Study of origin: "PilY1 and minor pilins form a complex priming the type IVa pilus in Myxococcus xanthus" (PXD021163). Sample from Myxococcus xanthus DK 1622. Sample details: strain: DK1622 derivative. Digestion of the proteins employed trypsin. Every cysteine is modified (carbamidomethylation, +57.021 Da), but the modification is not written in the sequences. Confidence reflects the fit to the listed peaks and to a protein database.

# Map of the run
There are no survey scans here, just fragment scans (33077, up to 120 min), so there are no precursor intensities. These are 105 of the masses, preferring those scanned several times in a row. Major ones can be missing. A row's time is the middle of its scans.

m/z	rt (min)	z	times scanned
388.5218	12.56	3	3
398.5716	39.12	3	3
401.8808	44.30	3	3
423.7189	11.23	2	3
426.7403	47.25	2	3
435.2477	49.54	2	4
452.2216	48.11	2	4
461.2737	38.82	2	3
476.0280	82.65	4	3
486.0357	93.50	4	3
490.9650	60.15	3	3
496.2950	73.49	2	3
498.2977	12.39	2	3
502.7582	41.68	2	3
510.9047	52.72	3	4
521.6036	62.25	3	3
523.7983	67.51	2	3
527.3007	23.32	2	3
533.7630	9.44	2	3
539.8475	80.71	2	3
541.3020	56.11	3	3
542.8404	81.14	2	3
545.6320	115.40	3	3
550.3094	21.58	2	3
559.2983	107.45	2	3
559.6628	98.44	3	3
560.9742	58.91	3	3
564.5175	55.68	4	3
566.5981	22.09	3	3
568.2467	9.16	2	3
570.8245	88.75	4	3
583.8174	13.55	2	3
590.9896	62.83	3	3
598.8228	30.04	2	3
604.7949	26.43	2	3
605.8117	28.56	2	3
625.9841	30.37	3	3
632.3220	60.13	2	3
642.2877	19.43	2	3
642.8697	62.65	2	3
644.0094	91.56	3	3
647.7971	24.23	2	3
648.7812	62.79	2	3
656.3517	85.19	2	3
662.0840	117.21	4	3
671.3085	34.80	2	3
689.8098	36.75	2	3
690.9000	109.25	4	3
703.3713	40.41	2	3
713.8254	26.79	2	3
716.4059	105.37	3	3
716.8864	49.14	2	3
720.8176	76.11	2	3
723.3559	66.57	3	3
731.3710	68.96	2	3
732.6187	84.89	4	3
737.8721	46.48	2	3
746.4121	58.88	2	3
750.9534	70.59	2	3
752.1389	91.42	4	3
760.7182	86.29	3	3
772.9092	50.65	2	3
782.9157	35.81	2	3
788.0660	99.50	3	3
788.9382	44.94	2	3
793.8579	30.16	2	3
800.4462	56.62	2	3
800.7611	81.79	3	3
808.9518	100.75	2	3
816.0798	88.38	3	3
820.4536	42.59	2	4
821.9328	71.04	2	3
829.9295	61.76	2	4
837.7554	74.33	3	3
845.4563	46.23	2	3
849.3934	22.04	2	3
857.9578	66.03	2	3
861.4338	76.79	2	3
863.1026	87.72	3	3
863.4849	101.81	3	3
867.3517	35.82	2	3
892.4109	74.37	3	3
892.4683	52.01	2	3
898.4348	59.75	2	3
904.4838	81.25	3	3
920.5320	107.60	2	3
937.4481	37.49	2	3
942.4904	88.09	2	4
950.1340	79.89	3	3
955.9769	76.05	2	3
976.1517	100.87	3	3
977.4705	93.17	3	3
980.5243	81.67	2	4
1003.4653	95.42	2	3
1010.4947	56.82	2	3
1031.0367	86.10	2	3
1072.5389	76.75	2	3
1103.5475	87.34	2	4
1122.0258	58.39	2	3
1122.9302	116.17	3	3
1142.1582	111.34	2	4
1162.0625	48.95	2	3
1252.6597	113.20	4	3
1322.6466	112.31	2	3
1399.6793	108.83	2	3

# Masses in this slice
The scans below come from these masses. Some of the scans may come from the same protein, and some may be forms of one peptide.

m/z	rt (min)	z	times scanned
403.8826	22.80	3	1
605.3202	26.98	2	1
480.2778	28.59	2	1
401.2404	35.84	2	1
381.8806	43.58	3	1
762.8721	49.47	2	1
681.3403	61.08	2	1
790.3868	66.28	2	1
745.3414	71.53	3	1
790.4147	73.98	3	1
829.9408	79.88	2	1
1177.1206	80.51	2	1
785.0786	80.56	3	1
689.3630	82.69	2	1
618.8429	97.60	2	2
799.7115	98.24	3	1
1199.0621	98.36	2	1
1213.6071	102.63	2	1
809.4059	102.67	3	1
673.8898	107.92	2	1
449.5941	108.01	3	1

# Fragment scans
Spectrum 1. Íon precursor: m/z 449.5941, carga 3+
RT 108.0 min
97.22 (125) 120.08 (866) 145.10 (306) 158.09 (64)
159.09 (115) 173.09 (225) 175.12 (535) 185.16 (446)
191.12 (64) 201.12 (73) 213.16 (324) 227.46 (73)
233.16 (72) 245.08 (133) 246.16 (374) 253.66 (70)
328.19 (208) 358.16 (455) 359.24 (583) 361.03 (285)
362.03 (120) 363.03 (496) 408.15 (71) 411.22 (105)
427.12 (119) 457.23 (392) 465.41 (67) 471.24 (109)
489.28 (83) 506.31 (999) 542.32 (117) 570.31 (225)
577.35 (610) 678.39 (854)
Proposed sequence: VLEDLVTAFLAR
Reliability: 99%
Peak labels:
| m/z | ion |
|---|---|
| 120.08 | imm. F |
| 145.10 | int. TA-28 |
| 158.09 | y1-17 |
| 173.09 | int. TA |
| 175.12 | y1 |
| 185.16 | a2 |
| 201.12 | int. VT |
| 213.16 | b2 |
| 245.08 | int. ED |
| 246.16 | y2 |
| 253.66 | y4^2 |
| 328.19 | int. DLV |
| 358.16 | int. LED |
| 359.24 | y3 |
| 457.23 | b4 |
| 471.24 | int. LEDL |
| 489.28 | y4-17 |
| 506.31 | y4 |
| 542.32 | a5 |
| 570.31 | b5 |
| 577.35 | y5 |
| 678.39 | y6 |

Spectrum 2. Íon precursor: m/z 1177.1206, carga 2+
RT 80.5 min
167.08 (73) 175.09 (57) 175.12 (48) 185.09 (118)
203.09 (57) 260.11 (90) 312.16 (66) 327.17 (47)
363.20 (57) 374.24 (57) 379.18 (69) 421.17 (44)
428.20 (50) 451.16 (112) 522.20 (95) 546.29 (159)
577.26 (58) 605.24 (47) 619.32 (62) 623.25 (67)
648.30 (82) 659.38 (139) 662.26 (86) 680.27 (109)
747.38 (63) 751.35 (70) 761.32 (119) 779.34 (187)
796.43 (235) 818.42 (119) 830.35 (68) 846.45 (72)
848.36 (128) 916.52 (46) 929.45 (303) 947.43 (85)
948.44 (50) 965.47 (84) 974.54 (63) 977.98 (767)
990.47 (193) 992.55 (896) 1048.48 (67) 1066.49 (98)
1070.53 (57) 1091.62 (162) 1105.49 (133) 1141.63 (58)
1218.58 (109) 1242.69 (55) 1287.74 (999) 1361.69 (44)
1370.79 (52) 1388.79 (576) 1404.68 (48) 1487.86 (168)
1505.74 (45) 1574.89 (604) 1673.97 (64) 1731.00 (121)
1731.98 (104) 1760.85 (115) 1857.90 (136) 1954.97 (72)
Proposed sequence: AMGFDTGVSVTPVVPVHIGDQVK
Reliability: 99%
Peak labels:
| m/z | ion |
|---|---|
| 175.09 | a2 |
| 203.09 | b2 |
| 260.11 | b3 |
| 374.24 | y3 |
| 421.17 | int. GFDT |
| 451.16 | int. MGFD |
| 522.20 | b5 |
| 546.29 | y5 |
| 605.24 | b6-18 |
| 619.32 | int. PVHIGD |
| 623.25 | b6 |
| 659.38 | y6 |
| 662.26 | b7-18 |
| 680.27 | b7 |
| 751.35 | a8 |
| 761.32 | b8-18 |
| 779.34 | b8 |
| 796.43 | y7 |
| 848.36 | b9-18 |
| 916.52 | y18^2 |
| 947.43 | b10-18 |
| 974.54 | y9-18 |
| 992.55 | y9 |
| 1048.48 | b11-18 |
| 1066.49 | b11 |
| 1091.62 | y10 |
| 1287.74 | y12 |
| 1361.69 | b14 |
| 1370.79 | y13-18 |
| 1388.79 | y13 |
| 1487.86 | y14 |
| 1574.89 | y15 |
| 1673.97 | y16 |
| 1731.00 | y17 |

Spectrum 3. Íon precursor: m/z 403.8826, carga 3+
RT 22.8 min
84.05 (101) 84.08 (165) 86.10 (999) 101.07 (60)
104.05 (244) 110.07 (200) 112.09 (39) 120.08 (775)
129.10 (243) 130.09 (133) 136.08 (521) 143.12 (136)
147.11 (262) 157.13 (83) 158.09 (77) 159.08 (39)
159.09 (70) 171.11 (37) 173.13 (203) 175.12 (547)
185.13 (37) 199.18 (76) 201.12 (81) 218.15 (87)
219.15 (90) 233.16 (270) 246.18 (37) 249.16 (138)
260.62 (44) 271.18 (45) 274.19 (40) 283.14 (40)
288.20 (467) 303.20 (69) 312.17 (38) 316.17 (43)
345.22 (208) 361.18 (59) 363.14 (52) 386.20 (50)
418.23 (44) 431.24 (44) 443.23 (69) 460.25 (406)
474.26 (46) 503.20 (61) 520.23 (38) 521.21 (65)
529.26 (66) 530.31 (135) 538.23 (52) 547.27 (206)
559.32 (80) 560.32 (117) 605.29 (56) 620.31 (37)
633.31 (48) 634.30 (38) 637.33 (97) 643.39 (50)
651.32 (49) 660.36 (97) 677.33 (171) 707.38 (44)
Proposed sequence: QNHASLVDGIR
Reliability: 99%
Peak labels:
| m/z | ion |
|---|---|
| 84.05 | imm. Q-17 |
| 86.10 | imm. L/I |
| 101.07 | a1 |
| 110.07 | imm. H |
| 112.09 | imm. R-17 |
| 158.09 | y1-17 |
| 175.12 | y1 |
| 260.62 | b5-18^2 |
| 271.18 | y2-17 |
| 288.20 | y2 |
| 345.22 | y3 |
| 363.14 | b3-17 |
| 443.23 | y4-17 |
| 460.25 | y4 |
| 520.23 | b5-18 |
| 521.21 | b5-17 |
| 538.23 | b5 |
| 559.32 | y5 |
| 633.31 | b6-18 |
| 651.32 | b6 |
Probably co-isolated: FIEDGVK/2 at m/z 404.22, with y1 147.11, y2 246.18, y3 303.20, y4 418.23, y5 547.27, y6 660.36

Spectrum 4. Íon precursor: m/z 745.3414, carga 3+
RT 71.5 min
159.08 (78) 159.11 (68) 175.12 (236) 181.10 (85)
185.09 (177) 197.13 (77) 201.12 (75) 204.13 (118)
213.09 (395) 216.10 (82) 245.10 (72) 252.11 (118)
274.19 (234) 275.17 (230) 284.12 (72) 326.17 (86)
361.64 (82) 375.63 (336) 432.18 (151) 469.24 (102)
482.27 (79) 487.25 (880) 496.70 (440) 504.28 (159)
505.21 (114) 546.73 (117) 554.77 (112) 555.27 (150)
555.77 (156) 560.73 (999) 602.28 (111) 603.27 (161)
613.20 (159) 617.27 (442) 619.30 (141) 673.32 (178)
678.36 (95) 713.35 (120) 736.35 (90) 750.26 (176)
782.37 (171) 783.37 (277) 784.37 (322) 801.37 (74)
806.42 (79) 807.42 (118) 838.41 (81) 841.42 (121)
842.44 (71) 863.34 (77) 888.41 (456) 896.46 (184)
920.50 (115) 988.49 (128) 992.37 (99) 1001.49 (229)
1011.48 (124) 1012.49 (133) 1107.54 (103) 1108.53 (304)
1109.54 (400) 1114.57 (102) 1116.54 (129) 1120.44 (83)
Proposed sequence: HNDMDHLEQLLSQADPDAGK
Reliability: 99%
Peak labels:
| m/z | ion |
|---|---|
| 185.09 | int. DP-28 |
| 201.12 | int. LS |
| 204.13 | y2 |
| 213.09 | int. DP |
| 216.10 | int. SQ |
| 252.11 | b2 |
| 275.17 | y3 |
| 284.12 | int. ADP |
| 375.63 | b6^2 |
| 432.18 | b7^2 |
| 469.24 | y5-18 |
| 487.25 | y5 |
| 496.70 | b8^2 |
| 560.73 | b9^2 |
| 602.28 | y6 |
| 613.20 | b5 |
| 617.27 | b10^2 |
| 673.32 | y7 |
| 750.26 | b6 |
| 783.37 | y8-18 |
| 801.37 | y8 |
| 863.34 | b7 |
| 888.41 | y9 |
| 1001.49 | y10 |
| 1114.57 | y11 |
| 1120.44 | b9 |

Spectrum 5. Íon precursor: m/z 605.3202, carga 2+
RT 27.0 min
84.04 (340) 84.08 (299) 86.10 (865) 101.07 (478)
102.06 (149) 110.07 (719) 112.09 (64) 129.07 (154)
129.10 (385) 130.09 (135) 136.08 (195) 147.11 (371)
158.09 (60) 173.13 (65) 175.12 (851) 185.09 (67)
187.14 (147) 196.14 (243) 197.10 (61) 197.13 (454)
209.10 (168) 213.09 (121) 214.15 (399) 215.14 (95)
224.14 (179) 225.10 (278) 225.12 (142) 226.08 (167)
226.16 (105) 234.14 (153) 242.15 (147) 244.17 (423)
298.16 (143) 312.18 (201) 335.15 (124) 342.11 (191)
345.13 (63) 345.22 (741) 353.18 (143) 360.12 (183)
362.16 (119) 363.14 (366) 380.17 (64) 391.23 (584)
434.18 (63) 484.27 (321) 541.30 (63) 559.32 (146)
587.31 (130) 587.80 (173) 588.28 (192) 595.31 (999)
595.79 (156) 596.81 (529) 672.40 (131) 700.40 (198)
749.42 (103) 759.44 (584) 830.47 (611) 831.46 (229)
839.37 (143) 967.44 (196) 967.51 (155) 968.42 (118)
The same neutral mass as scan 3, in a different charge state, but 4 min later. Recurring here: scan 3's y1, y3 and y5.
Proposed sequence: QNHASLVDGIR
Reliability: 99%
Peak labels:
| m/z | ion |
|---|---|
| 84.04 | imm. Q-17 |
| 86.10 | imm. L/I |
| 101.07 | a1 |
| 110.07 | imm. H |
| 112.09 | imm. R-17 |
| 158.09 | y1-17 |
| 175.12 | y1 |
| 209.10 | int. HA |
| 225.10 | b2-18 |
| 226.08 | b2-17 |
| 345.22 | y3 |
| 362.16 | b3-18 |
| 363.14 | b3-17 |
| 380.17 | b3 |
| 434.18 | b4-17 |
| 484.27 | y9^2 |
| 541.30 | y5-18 |
| 559.32 | y5 |
| 596.81 | precursor-17^2 |
| 672.40 | y6 |
| 759.44 | y7 |
| 830.47 | y8 |

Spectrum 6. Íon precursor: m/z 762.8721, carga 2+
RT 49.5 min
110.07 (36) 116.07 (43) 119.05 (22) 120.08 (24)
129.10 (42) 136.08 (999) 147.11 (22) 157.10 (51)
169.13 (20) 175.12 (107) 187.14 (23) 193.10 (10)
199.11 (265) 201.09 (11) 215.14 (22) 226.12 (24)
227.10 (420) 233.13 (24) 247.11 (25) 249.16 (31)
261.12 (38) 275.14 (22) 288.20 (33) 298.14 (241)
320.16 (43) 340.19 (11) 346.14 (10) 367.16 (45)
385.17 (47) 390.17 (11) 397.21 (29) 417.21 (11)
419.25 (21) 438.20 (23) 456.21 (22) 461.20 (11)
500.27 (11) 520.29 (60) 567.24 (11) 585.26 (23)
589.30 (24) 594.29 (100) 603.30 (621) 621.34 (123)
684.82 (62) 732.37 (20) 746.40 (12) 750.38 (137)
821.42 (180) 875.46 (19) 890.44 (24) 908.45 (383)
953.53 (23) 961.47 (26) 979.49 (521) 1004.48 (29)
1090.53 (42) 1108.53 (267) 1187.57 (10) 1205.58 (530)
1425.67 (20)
Proposed sequence: VGYPEASAETTMLR
Reliability: 99%
Peak labels:
| m/z | ion |
|---|---|
| 129.10 | a2 |
| 136.08 | imm. Y |
| 157.10 | b2 |
| 175.12 | y1 |
| 199.11 | int. PE-28 |
| 201.09 | int. EA |
| 227.10 | int. PE |
| 233.13 | int. YP-28 |
| 261.12 | int. YP |
| 288.20 | y2 |
| 298.14 | int. PEA |
| 320.16 | b3 |
| 385.17 | int. PEAS |
| 390.17 | int. YPE |
| 417.21 | b4 |
| 419.25 | y3 |
| 456.21 | int. PEASA |
| 461.20 | int. YPEA |
| 520.29 | y4 |
| 594.29 | y11-18^2 |
| 603.30 | y11^2 |
| 621.34 | y5 |
| 684.82 | y12^2 |
| 732.37 | y6-18 |
| 750.38 | y6 |
| 821.42 | y7 |
| 890.44 | y8-18 |
| 908.45 | y8 |
| 961.47 | y9-18 |
| 979.49 | y9 |
| 1090.53 | y10-18 |
| 1108.53 | y10 |
| 1187.57 | y11-18 |
| 1205.58 | y11 |
| 1425.67 | y13 |

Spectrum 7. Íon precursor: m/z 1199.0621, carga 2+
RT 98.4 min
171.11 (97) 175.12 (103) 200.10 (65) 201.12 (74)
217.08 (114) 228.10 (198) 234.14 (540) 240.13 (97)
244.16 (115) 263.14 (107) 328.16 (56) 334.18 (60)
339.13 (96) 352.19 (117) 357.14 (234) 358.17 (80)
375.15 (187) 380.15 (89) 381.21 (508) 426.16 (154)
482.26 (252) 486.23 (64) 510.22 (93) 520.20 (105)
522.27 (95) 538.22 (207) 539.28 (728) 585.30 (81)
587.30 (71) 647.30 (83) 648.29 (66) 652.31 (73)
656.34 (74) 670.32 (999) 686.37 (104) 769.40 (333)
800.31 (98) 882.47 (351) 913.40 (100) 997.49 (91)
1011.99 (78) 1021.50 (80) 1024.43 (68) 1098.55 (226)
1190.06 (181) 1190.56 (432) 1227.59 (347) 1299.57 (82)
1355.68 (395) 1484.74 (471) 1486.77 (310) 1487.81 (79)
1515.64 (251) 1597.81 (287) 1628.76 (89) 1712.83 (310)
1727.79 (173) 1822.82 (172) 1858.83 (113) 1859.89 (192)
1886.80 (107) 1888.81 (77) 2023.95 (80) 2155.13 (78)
Proposed sequence: GTSEYFDLEKETDLVMGTFSK
Reliability: 99%
Peak labels:
| m/z | ion |
|---|---|
| 217.08 | int. SE |
| 228.10 | b3-18 |
| 234.14 | y2 |
| 357.14 | b4-18 |
| 375.15 | b4 |
| 380.15 | int. SEY |
| 381.21 | y3 |
| 426.16 | int. YFD |
| 482.26 | y4 |
| 510.22 | a5 |
| 520.20 | b5-18 |
| 538.22 | b5 |
| 539.28 | y5 |
| 652.31 | y6-18 |
| 670.32 | y6 |
| 769.40 | y7 |
| 800.31 | b7 |
| 882.47 | y8 |
| 913.40 | b8 |
| 997.49 | y9 |
| 1011.99 | y17^2 |
| 1024.43 | b9-18 |
| 1098.55 | y10 |
| 1190.06 | precursor-18^2 |
| 1190.56 | precursor-17^2 |
| 1227.59 | y11 |
| 1299.57 | b11 |
| 1355.68 | y12 |
| 1484.74 | y13 |
| 1515.64 | b13 |
| 1597.81 | y14 |
| 1628.76 | b14 |
| 1712.83 | y15 |
| 1727.79 | b15 |
| 1858.83 | b16 |
| 1859.89 | y16 |

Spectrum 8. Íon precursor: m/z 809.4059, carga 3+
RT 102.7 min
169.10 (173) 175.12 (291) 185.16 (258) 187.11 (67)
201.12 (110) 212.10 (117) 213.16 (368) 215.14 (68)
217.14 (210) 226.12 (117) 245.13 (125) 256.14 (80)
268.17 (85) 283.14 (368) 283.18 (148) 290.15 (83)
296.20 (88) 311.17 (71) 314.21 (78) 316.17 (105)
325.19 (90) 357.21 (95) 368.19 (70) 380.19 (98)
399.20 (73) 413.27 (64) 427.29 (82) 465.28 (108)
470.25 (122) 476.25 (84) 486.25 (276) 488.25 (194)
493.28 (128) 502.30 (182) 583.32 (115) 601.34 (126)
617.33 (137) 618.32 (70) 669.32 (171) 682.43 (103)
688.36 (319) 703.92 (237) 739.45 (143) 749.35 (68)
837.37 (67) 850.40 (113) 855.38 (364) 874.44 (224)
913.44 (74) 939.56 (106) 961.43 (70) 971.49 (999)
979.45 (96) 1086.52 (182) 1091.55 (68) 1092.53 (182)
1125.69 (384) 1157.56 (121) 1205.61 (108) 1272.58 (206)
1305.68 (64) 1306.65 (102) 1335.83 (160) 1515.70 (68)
Proposed sequence: MLATALPGGVGSVDADPWADLVDR
Reliability: 99%
Peak labels:
| m/z | ion |
|---|---|
| 169.10 | int. SV-18 |
| 175.12 | y1 |
| 185.16 | int. LV-28 |
| 187.11 | int. SV |
| 212.10 | int. PGG |
| 213.16 | int. LV |
| 217.14 | a2 |
| 245.13 | b2 |
| 268.17 | int. LPG |
| 290.15 | y2 |
| 311.17 | int. PGGV |
| 316.17 | b3 |
| 325.19 | int. LPGG |
| 357.21 | int. LATA |
| 368.19 | int. PGGVG |
| 399.20 | b4-18 |
| 470.25 | b5-18 |
| 486.25 | y8^2 |
| 488.25 | b5 |
| 502.30 | y4 |
| 583.32 | b6-18 |
| 601.34 | b6 |
| 617.33 | y5 |
| 688.36 | y6 |
| 749.35 | y14-18^2 |
| 874.44 | y7 |
| 913.44 | y18^2 |
| 971.49 | y8 |
| 1086.52 | y9 |
| 1091.55 | y22^2 |
| 1157.56 | y10 |
| 1272.58 | y11 |
| 1515.70 | y14 |

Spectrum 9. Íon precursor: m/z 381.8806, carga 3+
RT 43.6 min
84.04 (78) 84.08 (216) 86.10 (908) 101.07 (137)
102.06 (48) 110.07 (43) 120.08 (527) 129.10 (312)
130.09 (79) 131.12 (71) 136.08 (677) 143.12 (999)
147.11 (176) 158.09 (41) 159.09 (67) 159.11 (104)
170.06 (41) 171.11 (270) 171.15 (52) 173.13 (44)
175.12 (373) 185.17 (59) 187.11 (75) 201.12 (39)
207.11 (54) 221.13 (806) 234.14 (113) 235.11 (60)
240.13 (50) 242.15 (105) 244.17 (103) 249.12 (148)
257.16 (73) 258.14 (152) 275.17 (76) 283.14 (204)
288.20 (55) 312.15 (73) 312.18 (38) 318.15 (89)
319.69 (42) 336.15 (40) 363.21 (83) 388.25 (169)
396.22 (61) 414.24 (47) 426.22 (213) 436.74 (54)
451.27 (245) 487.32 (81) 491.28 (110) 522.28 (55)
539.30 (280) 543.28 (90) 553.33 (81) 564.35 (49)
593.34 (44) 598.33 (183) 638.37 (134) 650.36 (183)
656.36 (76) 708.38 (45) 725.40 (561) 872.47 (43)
Proposed sequence: AVTFSVLNHR
Reliability: 99%
Peak labels:
| m/z | ion |
|---|---|
| 86.10 | imm. L/I |
| 110.07 | imm. H |
| 120.08 | imm. F |
| 143.12 | a2 |
| 158.09 | y1-17 |
| 159.11 | int. SV-28 |
| 171.11 | b2 |
| 173.13 | int. VT-28 |
| 175.12 | y1 |
| 187.11 | int. SV |
| 201.12 | int. VT |
| 207.11 | int. FS-28 |
| 221.13 | int. TF-28 |
| 235.11 | int. FS |
| 244.17 | a3 |
| 249.12 | int. TF |
| 312.18 | y2 |
| 318.15 | int. TFS-18 |
| 319.69 | y5^2 |
| 336.15 | int. TFS |
| 363.21 | y6^2 |
| 414.24 | int. SVLN |
| 426.22 | y3 |
| 436.74 | y7^2 |
| 522.28 | y4-17 |
| 539.30 | y4 |
| 638.37 | y5 |
| 708.38 | y6-17 |
| 725.40 | y6 |
| 872.47 | y7 |

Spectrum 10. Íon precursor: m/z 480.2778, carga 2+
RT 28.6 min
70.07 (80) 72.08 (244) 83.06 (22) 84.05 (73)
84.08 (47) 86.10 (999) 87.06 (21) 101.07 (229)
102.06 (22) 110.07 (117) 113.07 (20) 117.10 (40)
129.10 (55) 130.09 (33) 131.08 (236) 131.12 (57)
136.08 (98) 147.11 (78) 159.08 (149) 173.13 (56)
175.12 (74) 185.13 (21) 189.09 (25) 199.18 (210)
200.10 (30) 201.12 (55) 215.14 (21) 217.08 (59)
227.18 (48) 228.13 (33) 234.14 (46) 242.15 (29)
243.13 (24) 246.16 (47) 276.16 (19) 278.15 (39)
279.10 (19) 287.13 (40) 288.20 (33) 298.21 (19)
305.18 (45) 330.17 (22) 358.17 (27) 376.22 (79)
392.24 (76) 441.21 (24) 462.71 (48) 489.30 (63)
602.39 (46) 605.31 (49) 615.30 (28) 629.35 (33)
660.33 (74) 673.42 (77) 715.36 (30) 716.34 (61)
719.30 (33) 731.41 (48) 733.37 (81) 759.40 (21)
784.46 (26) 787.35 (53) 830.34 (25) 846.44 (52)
Proposed sequence: SAQALLAASK
Reliability: 99%
Peak labels:
| m/z | ion |
|---|---|
| 84.05 | imm. Q-17 |
| 84.08 | imm. K-17 |
| 86.10 | imm. L/I |
| 101.07 | imm. Q |
| 129.10 | y1-18 |
| 130.09 | y1-17 |
| 131.08 | a2 |
| 147.11 | y1 |
| 159.08 | b2 |
| 185.13 | int. AL |
| 199.18 | int. LL-28 |
| 200.10 | int. AQ |
| 227.18 | int. LL |
| 234.14 | y2 |
| 287.13 | b3 |
| 298.21 | int. ALL |
| 305.18 | y3 |
| 358.17 | b4 |
| 376.22 | y4 |
| 392.24 | y8-18^2 |
| 489.30 | y5 |
| 602.39 | y6 |
| 673.42 | y7 |
| 784.46 | y8-17 |

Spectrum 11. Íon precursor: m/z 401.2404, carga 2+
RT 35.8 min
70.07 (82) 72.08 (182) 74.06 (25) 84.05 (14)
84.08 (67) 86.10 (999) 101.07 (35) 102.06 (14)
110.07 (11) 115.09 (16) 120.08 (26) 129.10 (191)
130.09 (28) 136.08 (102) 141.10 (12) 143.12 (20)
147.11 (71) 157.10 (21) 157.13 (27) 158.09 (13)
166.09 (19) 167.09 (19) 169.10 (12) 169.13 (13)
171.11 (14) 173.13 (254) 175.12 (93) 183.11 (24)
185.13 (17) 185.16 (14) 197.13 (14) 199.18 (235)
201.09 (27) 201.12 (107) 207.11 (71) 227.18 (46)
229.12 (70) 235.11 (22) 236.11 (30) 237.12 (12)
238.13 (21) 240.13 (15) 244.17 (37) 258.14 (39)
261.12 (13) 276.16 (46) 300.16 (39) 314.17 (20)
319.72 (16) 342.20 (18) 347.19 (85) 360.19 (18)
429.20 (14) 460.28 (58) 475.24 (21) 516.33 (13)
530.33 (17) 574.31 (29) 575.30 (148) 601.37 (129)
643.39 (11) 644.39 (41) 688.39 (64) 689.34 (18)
Proposed sequence: LLDIAEK
Reliability: 99%
Peak labels:
| m/z | ion |
|---|---|
| 84.05 | imm. E-18 |
| 84.08 | imm. K-17 |
| 86.10 | imm. L/I |
| 102.06 | imm. E |
| 129.10 | y1-18 |
| 130.09 | y1-17 |
| 147.11 | y1 |
| 157.13 | int. IA-28 |
| 185.13 | int. IA |
| 199.18 | a2 |
| 201.09 | int. AE |
| 201.12 | int. LD-28 |
| 227.18 | b2 |
| 229.12 | int. LD |
| 258.14 | y2-18 |
| 276.16 | y2 |
| 300.16 | int. DIA |
| 314.17 | int. IAE |
| 342.20 | b3 |
| 347.19 | y3 |
| 429.20 | int. DIAE |
| 460.28 | y4 |
| 575.30 | y5 |
| 688.39 | y6 |

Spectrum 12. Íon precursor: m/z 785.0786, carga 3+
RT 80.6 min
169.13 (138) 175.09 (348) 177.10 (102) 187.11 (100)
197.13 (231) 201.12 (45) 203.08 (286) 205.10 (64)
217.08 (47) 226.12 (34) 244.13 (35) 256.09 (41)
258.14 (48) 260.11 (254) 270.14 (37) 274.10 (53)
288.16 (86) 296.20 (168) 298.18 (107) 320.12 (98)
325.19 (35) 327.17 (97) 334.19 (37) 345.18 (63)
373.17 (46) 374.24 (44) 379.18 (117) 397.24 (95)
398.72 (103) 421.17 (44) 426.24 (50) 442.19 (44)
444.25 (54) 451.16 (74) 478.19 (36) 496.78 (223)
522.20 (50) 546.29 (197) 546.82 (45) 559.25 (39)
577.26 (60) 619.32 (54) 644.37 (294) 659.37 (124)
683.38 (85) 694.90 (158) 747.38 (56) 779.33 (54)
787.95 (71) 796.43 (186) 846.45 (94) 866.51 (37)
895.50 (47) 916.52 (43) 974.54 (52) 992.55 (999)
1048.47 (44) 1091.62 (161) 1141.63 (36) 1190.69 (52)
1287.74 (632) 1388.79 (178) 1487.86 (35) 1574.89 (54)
Same neutral mass as scan 2, at another charge and at about the same time. The peaks in common include scan 2's y7, y9, y10, y12, y13, y14, y15 and y18^2.
Proposed sequence: AMGFDTGVSVTPVVPVHIGDQVK
Reliability: 99%
Peak labels:
| m/z | ion |
|---|---|
| 169.13 | int. PV-28 |
| 175.09 | a2 |
| 177.10 | int. GF-28 |
| 187.11 | int. VS |
| 197.13 | int. PV |
| 201.12 | int. VT |
| 203.08 | b2 |
| 205.10 | int. GF |
| 217.08 | int. DT |
| 226.12 | int. GVS-18 |
| 244.13 | int. GVS |
| 256.09 | int. DTG-18 |
| 258.14 | int. TGV |
| 260.11 | b3 |
| 270.14 | int. SVT-18 |
| 274.10 | int. DTG |
| 288.16 | int. SVT |
| 296.20 | int. PVV |
| 298.18 | int. VTP |
| 320.12 | int. GFD |
| 334.19 | int. PVH |
| 345.18 | int. TGVS |
| 373.17 | int. DTGV |
| 374.24 | y3 |
| 397.24 | int. VTPV |
| 398.72 | y7^2 |
| 421.17 | int. GFDT |
| 451.16 | int. MGFD |
| 496.78 | y9^2 |
| 522.20 | b5 |
| 546.29 | y5 |
| 619.32 | int. PVHIGD |
| 644.37 | y12^2 |
| 659.37 | y6 |
| 694.90 | y13^2 |
| 787.95 | y15^2 |
| 796.43 | y7 |
| 895.50 | y8 |
| 916.52 | y18^2 |
| 974.54 | y9-18 |
| 992.55 | y9 |
| 1048.47 | b11-18 |
| 1091.62 | y10 |
| 1190.69 | y11 |
| 1287.74 | y12 |
| 1388.79 | y13 |
| 1487.86 | y14 |
| 1574.89 | y15 |

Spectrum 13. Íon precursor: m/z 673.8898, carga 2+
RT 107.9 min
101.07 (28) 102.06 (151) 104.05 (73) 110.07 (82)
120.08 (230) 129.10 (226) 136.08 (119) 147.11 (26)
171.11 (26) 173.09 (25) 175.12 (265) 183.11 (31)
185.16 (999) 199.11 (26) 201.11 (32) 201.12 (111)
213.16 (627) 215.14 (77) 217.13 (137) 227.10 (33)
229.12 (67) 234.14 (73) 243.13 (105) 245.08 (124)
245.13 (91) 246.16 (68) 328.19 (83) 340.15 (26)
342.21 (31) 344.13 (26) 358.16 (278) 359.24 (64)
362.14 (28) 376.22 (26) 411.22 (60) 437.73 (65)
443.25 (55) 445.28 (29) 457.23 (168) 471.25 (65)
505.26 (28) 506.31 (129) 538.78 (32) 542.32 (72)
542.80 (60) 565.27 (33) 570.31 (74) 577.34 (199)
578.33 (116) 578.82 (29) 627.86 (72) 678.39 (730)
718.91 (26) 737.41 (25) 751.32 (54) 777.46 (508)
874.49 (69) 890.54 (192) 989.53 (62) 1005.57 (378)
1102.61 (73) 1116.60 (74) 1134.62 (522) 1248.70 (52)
The same neutral mass as scan 1, at another charge and at about the same time. Shared peaks include that scan's b4, b5, y1, y2, y3, y4, y5 and y6.
Proposed sequence: VLEDLVTAFLAR
Reliability: 99%
Peak labels:
| m/z | ion |
|---|---|
| 102.06 | imm. E |
| 120.08 | imm. F |
| 173.09 | int. TA |
| 175.12 | y1 |
| 183.11 | int. VT-18 |
| 185.16 | a2 |
| 201.12 | int. VT |
| 213.16 | b2 |
| 215.14 | int. LE-28 |
| 229.12 | int. DL |
| 243.13 | int. LE |
| 245.08 | int. ED |
| 246.16 | y2 |
| 328.19 | int. DLV |
| 340.15 | int. LED-18 |
| 342.21 | b3 |
| 358.16 | int. LED |
| 359.24 | y3 |
| 457.23 | b4 |
| 471.25 | int. LEDL |
| 506.31 | y4 |
| 542.32 | a5 |
| 570.31 | b5 |
| 577.34 | y5 |
| 678.39 | y6 |
| 777.46 | y7 |
| 890.54 | y8 |
| 1005.57 | y9 |
| 1116.60 | y10-18 |
| 1134.62 | y10 |

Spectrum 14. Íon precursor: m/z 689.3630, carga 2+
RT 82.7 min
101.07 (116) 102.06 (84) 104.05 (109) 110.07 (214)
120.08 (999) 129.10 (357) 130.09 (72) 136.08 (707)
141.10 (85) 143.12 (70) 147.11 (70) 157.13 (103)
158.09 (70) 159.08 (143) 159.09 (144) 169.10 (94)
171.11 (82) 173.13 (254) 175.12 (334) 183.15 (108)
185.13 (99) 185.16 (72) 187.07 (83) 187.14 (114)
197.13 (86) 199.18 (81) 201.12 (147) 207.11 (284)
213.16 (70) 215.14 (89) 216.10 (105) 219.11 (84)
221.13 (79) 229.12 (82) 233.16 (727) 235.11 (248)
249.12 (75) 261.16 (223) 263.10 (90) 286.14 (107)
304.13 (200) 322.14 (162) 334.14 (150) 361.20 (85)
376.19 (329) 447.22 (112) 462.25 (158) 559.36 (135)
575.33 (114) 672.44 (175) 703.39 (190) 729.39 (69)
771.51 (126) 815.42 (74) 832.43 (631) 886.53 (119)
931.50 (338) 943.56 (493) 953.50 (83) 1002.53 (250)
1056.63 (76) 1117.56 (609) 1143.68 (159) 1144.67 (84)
Proposed sequence: LFDAVEQLTWR
Reliability: 99%
Peak labels:
| m/z | ion |
|---|---|
| 101.07 | imm. Q |
| 102.06 | imm. E |
| 120.08 | imm. F |
| 143.12 | int. AV-28 |
| 158.09 | y1-17 |
| 159.08 | int. DA-28 |
| 159.09 | imm. W |
| 171.11 | int. AV |
| 175.12 | y1 |
| 187.07 | int. DA |
| 187.14 | int. LT-28 |
| 197.13 | int. LT-18 |
| 201.12 | int. VE-28 |
| 215.14 | int. LT |
| 229.12 | int. VE |
| 233.16 | a2 |
| 235.11 | int. FD-28 |
| 261.16 | b2 |
| 263.10 | int. FD |
| 286.14 | int. DAV |
| 334.14 | int. FDA |
| 361.20 | y2 |
| 376.19 | b3 |
| 447.22 | b4 |
| 462.25 | y3 |
| 575.33 | y4 |
| 703.39 | y5 |
| 832.43 | y6 |
| 931.50 | y7 |
| 1002.53 | y8 |
| 1117.56 | y9 |

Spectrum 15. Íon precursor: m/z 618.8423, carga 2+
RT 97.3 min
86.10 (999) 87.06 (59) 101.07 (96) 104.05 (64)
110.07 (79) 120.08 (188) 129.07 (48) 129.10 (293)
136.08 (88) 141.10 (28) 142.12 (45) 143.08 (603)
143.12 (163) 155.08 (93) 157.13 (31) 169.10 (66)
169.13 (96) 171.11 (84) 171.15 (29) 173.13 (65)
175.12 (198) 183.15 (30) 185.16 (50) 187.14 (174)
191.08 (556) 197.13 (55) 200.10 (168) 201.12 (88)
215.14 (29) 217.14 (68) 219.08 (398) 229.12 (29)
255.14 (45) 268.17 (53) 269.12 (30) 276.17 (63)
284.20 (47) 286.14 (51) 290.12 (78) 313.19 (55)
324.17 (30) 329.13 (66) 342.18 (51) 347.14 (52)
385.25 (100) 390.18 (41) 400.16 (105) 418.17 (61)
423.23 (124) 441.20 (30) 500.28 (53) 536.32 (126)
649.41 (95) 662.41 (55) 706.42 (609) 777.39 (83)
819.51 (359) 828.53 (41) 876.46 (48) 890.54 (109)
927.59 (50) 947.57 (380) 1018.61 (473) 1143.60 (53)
Proposed sequence: SMAGALGLLFTR
Reliability: 99%
Peak labels:
| m/z | ion |
|---|---|
| 86.10 | imm. L/I |
| 101.07 | int. AG-28 |
| 104.05 | imm. M |
| 120.08 | imm. F |
| 129.07 | int. AG |
| 143.12 | int. LG-28 |
| 171.11 | int. LG |
| 175.12 | y1 |
| 191.08 | a2 |
| 200.10 | int. AGA |
| 219.08 | b2 |
| 276.17 | y2 |
| 284.20 | int. LGL |
| 290.12 | b3 |
| 313.19 | int. AGAL |
| 329.13 | b4-18 |
| 347.14 | b4 |
| 390.18 | a5 |
| 400.16 | b5-18 |
| 418.17 | b5 |
| 423.23 | y3 |
| 536.32 | y4 |
| 649.41 | y5 |
| 706.42 | y6 |
| 819.51 | y7 |
| 890.54 | y8 |
| 947.57 | y9 |
| 1018.61 | y10 |

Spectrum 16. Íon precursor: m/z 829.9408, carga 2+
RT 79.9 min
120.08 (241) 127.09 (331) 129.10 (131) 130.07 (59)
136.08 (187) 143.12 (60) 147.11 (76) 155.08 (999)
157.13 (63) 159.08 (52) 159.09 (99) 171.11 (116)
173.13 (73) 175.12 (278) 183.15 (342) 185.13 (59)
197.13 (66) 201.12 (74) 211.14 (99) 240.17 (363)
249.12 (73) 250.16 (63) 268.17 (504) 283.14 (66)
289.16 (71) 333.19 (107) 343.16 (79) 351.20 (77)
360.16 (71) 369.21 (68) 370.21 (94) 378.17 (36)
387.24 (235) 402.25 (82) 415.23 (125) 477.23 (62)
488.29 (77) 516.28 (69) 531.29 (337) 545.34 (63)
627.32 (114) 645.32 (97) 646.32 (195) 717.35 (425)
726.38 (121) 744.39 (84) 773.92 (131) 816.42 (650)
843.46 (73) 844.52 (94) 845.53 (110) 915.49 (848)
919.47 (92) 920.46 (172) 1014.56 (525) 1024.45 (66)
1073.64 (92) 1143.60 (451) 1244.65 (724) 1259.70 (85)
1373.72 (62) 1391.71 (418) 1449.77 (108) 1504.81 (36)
Proposed sequence: GPIFTEVVVADEINR
Reliability: 99%
Peak labels:
| m/z | ion |
|---|---|
| 120.08 | imm. F |
| 127.09 | a2 |
| 143.12 | int. VA-28 |
| 155.08 | b2 |
| 171.11 | int. VA |
| 175.12 | y1 |
| 183.15 | int. PI-28 |
| 211.14 | int. PI |
| 240.17 | a3 |
| 249.12 | int. FT |
| 250.16 | b3-18 |
| 268.17 | b3 |
| 289.16 | y2 |
| 360.16 | int. FTE-18 |
| 378.17 | int. FTE |
| 387.24 | a4 |
| 402.25 | y3 |
| 415.23 | b4 |
| 477.23 | int. FTEV |
| 488.29 | a5 |
| 516.28 | b5 |
| 531.29 | y4 |
| 627.32 | b6-18 |
| 645.32 | b6 |
| 646.32 | y5 |
| 717.35 | y6 |
| 726.38 | b7-18 |
| 744.39 | b7 |
| 816.42 | y7 |
| 843.46 | b8 |
| 915.49 | y8 |
| 1014.56 | y9 |
| 1143.60 | y10 |
| 1244.65 | y11 |
| 1391.71 | y12 |
| 1504.81 | y13 |

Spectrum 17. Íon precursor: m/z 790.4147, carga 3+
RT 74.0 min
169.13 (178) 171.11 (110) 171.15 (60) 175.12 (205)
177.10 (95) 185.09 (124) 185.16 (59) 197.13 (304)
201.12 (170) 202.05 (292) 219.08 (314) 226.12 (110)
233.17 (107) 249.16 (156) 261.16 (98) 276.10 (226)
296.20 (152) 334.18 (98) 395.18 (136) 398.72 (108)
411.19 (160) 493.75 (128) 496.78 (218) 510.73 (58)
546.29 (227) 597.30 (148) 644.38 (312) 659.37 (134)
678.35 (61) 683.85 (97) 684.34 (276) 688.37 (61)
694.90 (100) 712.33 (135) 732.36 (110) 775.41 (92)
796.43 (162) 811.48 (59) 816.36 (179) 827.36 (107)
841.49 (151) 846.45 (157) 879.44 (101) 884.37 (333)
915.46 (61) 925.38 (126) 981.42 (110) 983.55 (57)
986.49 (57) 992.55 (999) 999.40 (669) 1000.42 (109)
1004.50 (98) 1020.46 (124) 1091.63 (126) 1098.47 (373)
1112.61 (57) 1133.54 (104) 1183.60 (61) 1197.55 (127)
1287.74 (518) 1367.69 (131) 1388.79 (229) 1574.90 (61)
Relative to scan 2, the neutral mass is about 16.00 Da heavier. The peaks in common include that scan's y5, y6, y7, y9, y10, y12, y13 and y15. Shifted by that mass: that scan's b2 to 219.08, b3 to 276.10.
Proposed sequence: AM[Oxidation]GFDTGVSVTPVVPVHIGDQVK
Reliability: 90%
Peak labels:
| m/z | ion |
|---|---|
| 219.08 | b2 |
| 276.10 | b3 |
| 296.20 | int. PVV |
| 398.72 | y7^2 |
| 496.78 | y9^2 |
| 546.29 | y5 |
| 644.38 | y12^2 |
| 659.37 | y6 |
| 694.90 | y13^2 |
| 796.43 | y7 |
| 981.42 | b10 |
| 992.55 | y9 |
| 1091.63 | y10 |
| 1287.74 | y12 |
| 1388.79 | y13 |
| 1574.90 | y15 |

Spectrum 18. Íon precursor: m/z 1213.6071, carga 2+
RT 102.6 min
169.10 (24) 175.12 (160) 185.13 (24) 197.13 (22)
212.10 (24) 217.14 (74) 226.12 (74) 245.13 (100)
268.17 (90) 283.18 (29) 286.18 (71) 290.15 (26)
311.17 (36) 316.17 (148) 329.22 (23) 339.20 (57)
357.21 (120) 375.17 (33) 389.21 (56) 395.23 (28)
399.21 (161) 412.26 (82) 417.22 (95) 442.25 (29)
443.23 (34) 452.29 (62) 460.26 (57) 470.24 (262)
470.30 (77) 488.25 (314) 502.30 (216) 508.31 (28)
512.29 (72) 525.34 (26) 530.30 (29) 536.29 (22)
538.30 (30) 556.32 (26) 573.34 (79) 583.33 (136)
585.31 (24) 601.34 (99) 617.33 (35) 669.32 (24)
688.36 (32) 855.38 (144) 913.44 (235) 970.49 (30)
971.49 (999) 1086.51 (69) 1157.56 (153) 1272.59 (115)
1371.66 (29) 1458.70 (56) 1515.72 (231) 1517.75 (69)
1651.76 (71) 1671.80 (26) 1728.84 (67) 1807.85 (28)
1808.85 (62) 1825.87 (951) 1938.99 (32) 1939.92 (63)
The same neutral mass as scan 8, in a different charge state and at about the same time. Recurring here: scan 8's y5, y6, y8, y9, y10, y11, y14 and y18^2.
Proposed sequence: MLATALPGGVGSVDADPWADLVDR
Reliability: 99%
Peak labels:
| m/z | ion |
|---|---|
| 175.12 | y1 |
| 185.13 | int. LA |
| 212.10 | int. PGG |
| 217.14 | a2 |
| 245.13 | b2 |
| 268.17 | int. LPG |
| 286.18 | int. LAT |
| 290.15 | y2 |
| 311.17 | int. PGGV |
| 316.17 | b3 |
| 339.20 | int. ALPG |
| 357.21 | int. LATA |
| 389.21 | y3 |
| 399.21 | b4-18 |
| 417.22 | b4 |
| 460.26 | a5 |
| 470.24 | b5-18 |
| 488.25 | b5 |
| 502.30 | y4 |
| 583.33 | b6-18 |
| 601.34 | b6 |
| 617.33 | y5 |
| 688.36 | y6 |
| 913.44 | y18^2 |
| 971.49 | y8 |
| 1086.51 | y9 |
| 1157.56 | y10 |
| 1272.59 | y11 |
| 1371.66 | y12 |
| 1458.70 | y13 |
| 1515.72 | y14 |
| 1671.80 | y16 |
| 1728.84 | y17 |
| 1807.85 | y18-18 |
| 1808.85 | y18-17 |
| 1825.87 | y18 |

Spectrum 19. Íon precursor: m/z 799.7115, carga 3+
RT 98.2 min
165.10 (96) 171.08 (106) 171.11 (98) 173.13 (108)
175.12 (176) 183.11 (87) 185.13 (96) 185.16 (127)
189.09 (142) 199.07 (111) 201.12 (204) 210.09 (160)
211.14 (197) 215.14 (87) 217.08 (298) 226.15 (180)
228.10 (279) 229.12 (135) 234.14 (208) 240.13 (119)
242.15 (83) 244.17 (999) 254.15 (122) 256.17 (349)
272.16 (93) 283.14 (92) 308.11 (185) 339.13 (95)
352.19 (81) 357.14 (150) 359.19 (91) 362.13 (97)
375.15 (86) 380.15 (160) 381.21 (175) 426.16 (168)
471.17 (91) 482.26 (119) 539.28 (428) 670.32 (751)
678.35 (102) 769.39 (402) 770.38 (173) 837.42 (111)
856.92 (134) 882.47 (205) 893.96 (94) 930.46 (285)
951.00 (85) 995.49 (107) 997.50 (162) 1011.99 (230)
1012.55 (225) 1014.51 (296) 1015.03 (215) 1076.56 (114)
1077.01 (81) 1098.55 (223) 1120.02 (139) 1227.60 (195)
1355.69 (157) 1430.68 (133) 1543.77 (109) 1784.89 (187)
The same neutral mass as scan 7, at another charge and at about the same time. Shared peaks include that scan's y6, y7, y8, y9, y10, y11, y12 and y17^2.
Proposed sequence: GTSEYFDLEKETDLVMGTFSK
Reliability: 99%
Peak labels:
| m/z | ion |
|---|---|
| 228.10 | b3-18 |
| 234.14 | y2 |
| 357.14 | b4-18 |
| 359.19 | int. KET |
| 362.13 | int. SEY-18 |
| 375.15 | b4 |
| 380.15 | int. SEY |
| 381.21 | y3 |
| 426.16 | int. YFD |
| 482.26 | y4 |
| 539.28 | y5 |
| 670.32 | y6 |
| 678.35 | y12^2 |
| 769.39 | y7 |
| 856.92 | y15^2 |
| 882.47 | y8 |
| 930.46 | y16^2 |
| 997.50 | y9 |
| 1011.99 | y17^2 |
| 1098.55 | y10 |
| 1120.02 | y19^2 |
| 1227.60 | y11 |
| 1355.69 | y12 |

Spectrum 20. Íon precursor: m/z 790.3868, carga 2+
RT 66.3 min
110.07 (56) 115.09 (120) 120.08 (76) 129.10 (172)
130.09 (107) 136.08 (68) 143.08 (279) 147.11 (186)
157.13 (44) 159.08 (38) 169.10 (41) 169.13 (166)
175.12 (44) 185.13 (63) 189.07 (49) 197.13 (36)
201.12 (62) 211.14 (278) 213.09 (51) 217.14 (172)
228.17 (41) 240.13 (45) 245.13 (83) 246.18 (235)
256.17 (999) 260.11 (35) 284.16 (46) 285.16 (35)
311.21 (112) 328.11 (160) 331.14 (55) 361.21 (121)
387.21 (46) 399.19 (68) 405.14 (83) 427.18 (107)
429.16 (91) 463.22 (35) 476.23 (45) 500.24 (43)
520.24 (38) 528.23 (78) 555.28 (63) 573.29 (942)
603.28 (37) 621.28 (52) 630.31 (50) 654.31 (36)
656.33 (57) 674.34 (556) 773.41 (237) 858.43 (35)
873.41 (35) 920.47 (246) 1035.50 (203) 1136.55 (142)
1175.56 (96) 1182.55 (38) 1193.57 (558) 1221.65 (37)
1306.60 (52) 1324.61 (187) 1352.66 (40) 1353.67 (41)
Proposed sequence: AALMGTDFVTPDDVK
Reliability: 99%
Peak labels:
| m/z | ion |
|---|---|
| 115.09 | a2 |
| 120.08 | imm. F |
| 129.10 | y1-18 |
| 130.09 | y1-17 |
| 143.08 | b2 |
| 147.11 | y1 |
| 157.13 | int. AL-28 |
| 159.08 | int. GT |
| 185.13 | int. AL |
| 189.07 | int. MG |
| 201.12 | int. VT |
| 213.09 | int. PD |
| 217.14 | int. LM-28 |
| 228.17 | a3 |
| 245.13 | int. LM |
| 246.18 | y2 |
| 256.17 | b3 |
| 328.11 | int. PDD |
| 361.21 | y3 |
| 387.21 | b4 |
| 405.14 | int. MGTD |
| 427.18 | int. PDDV |
| 429.16 | int. TPDD |
| 463.22 | int. TDFV |
| 476.23 | y4 |
| 555.28 | y5-18 |
| 573.29 | y5 |
| 656.33 | y6-18 |
| 674.34 | y6 |
| 773.41 | y7 |
| 920.47 | y8 |
| 1035.50 | y9 |
| 1136.55 | y10 |
| 1175.56 | y11-18 |
| 1193.57 | y11 |
| 1306.60 | y12-18 |
| 1324.61 | y12 |

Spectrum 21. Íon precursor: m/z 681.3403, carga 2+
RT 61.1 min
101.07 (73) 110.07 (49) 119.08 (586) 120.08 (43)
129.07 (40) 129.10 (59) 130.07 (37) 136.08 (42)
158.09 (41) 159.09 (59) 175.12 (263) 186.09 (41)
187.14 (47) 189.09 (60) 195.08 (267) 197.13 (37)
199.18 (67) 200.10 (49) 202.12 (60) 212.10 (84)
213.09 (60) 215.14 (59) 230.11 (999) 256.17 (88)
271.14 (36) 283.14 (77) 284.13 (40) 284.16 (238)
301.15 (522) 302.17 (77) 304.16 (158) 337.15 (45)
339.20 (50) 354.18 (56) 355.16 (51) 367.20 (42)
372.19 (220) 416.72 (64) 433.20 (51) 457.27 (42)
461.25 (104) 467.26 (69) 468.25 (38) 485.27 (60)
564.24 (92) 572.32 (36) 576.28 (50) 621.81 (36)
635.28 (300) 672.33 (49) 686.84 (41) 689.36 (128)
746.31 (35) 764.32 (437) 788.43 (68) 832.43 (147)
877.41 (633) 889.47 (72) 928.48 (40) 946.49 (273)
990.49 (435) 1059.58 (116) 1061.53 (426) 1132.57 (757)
Proposed sequence: TQAALLEAMEER
Reliability: 99%
Peak labels:
| m/z | ion |
|---|---|
| 101.07 | imm. Q |
| 158.09 | y1-17 |
| 175.12 | y1 |
| 200.10 | int. QA |
| 202.12 | a2 |
| 212.10 | b2-18 |
| 213.09 | b2-17 |
| 230.11 | b2 |
| 256.17 | int. AAL |
| 271.14 | int. QAA |
| 283.14 | b3-18 |
| 284.13 | b3-17 |
| 301.15 | b3 |
| 304.16 | y2 |
| 354.18 | b4-18 |
| 355.16 | b4-17 |
| 372.19 | b4 |
| 433.20 | y3 |
| 457.27 | a5 |
| 467.26 | b5-18 |
| 468.25 | b5-17 |
| 485.27 | b5 |
| 564.24 | y4 |
| 621.81 | y11-18^2 |
| 635.28 | y5 |
| 672.33 | precursor-18^2 |
| 746.31 | y6-18 |
| 764.32 | y6 |
| 877.41 | y7 |
| 990.49 | y8 |
| 1061.53 | y9 |
| 1132.57 | y10 |

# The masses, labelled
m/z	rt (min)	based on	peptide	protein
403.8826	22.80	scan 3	QNHASLVDGIR	Aminotransferase, class II (Q1D5Z3)
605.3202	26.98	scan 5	QNHASLVDGIR	Aminotransferase, class II (Q1D5Z3)
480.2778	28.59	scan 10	SAQALLAASK	ATPase, AAA family (Q1D3C9)
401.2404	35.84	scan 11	LLDIAEK	Aminotransferase, class II (Q1D5Z3)
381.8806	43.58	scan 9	AVTFSVLNHR	ATPase, AAA family (Q1D3C9)
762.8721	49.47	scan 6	VGYPEASAETTMLR	ATPase, AAA family (Q1D3C9)
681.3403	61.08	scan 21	TQAALLEAMEER	ATPase, AAA family (Q1D3C9)
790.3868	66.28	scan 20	AALMGTDFVTPDDVK	ATPase, AAA family (Q1D3C9)
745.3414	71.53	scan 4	HNDMDHLEQLLSQADPDAGK	Aminotransferase, class II (Q1D5Z3)
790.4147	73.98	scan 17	AM[Oxidation]GFDTGVSVTPVVPVHIGDQVK	Aminotransferase, class II (Q1D5Z3)
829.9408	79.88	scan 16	GPIFTEVVVADEINR	ATPase, AAA family (Q1D3C9)
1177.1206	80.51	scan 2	AMGFDTGVSVTPVVPVHIGDQVK	Aminotransferase, class II (Q1D5Z3)
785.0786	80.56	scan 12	AMGFDTGVSVTPVVPVHIGDQVK	Aminotransferase, class II (Q1D5Z3)
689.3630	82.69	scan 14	LFDAVEQLTWR	Aminotransferase, class II (Q1D5Z3)
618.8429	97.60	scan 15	SMAGALGLLFTR	ATPase, AAA family (Q1D3C9)
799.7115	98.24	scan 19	GTSEYFDLEKETDLVMGTFSK	Aminotransferase, class II (Q1D5Z3)
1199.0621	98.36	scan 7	GTSEYFDLEKETDLVMGTFSK	Aminotransferase, class II (Q1D5Z3)
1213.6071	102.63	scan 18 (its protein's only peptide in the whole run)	MLATALPGGVGSVDADPWADLVDR	Uncharacterized protein (Q1DDE6) (rests on one peptide)
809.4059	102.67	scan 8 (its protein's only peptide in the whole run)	MLATALPGGVGSVDADPWADLVDR	Uncharacterized protein (Q1DDE6) (rests on one peptide)
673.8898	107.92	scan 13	VLEDLVTAFLAR	ATPase, AAA family (Q1D3C9)
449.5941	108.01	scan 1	VLEDLVTAFLAR	ATPase, AAA family (Q1D3C9)

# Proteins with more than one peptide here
- Scans 1, 6, 9, 10, 13, 15, 16, 20 and 21: 8 peptides of ATPase, AAA family (MXAN_4678, Q1D3C9). These scans cover residues 24-35, 54-65, 95-109, 114-125, 171-184, 246-255 and 258-282 of its 311 residues.
- Scans 2, 3, 4, 5, 7, 11, 12, 14, 17 and 19: 6 peptides of Aminotransferase, class II (MXAN_3748, Q1D5Z3). These scans cover residues 134-144, 155-174, 222-242, 299-305, 312-334 and 454-464 of its 512 residues.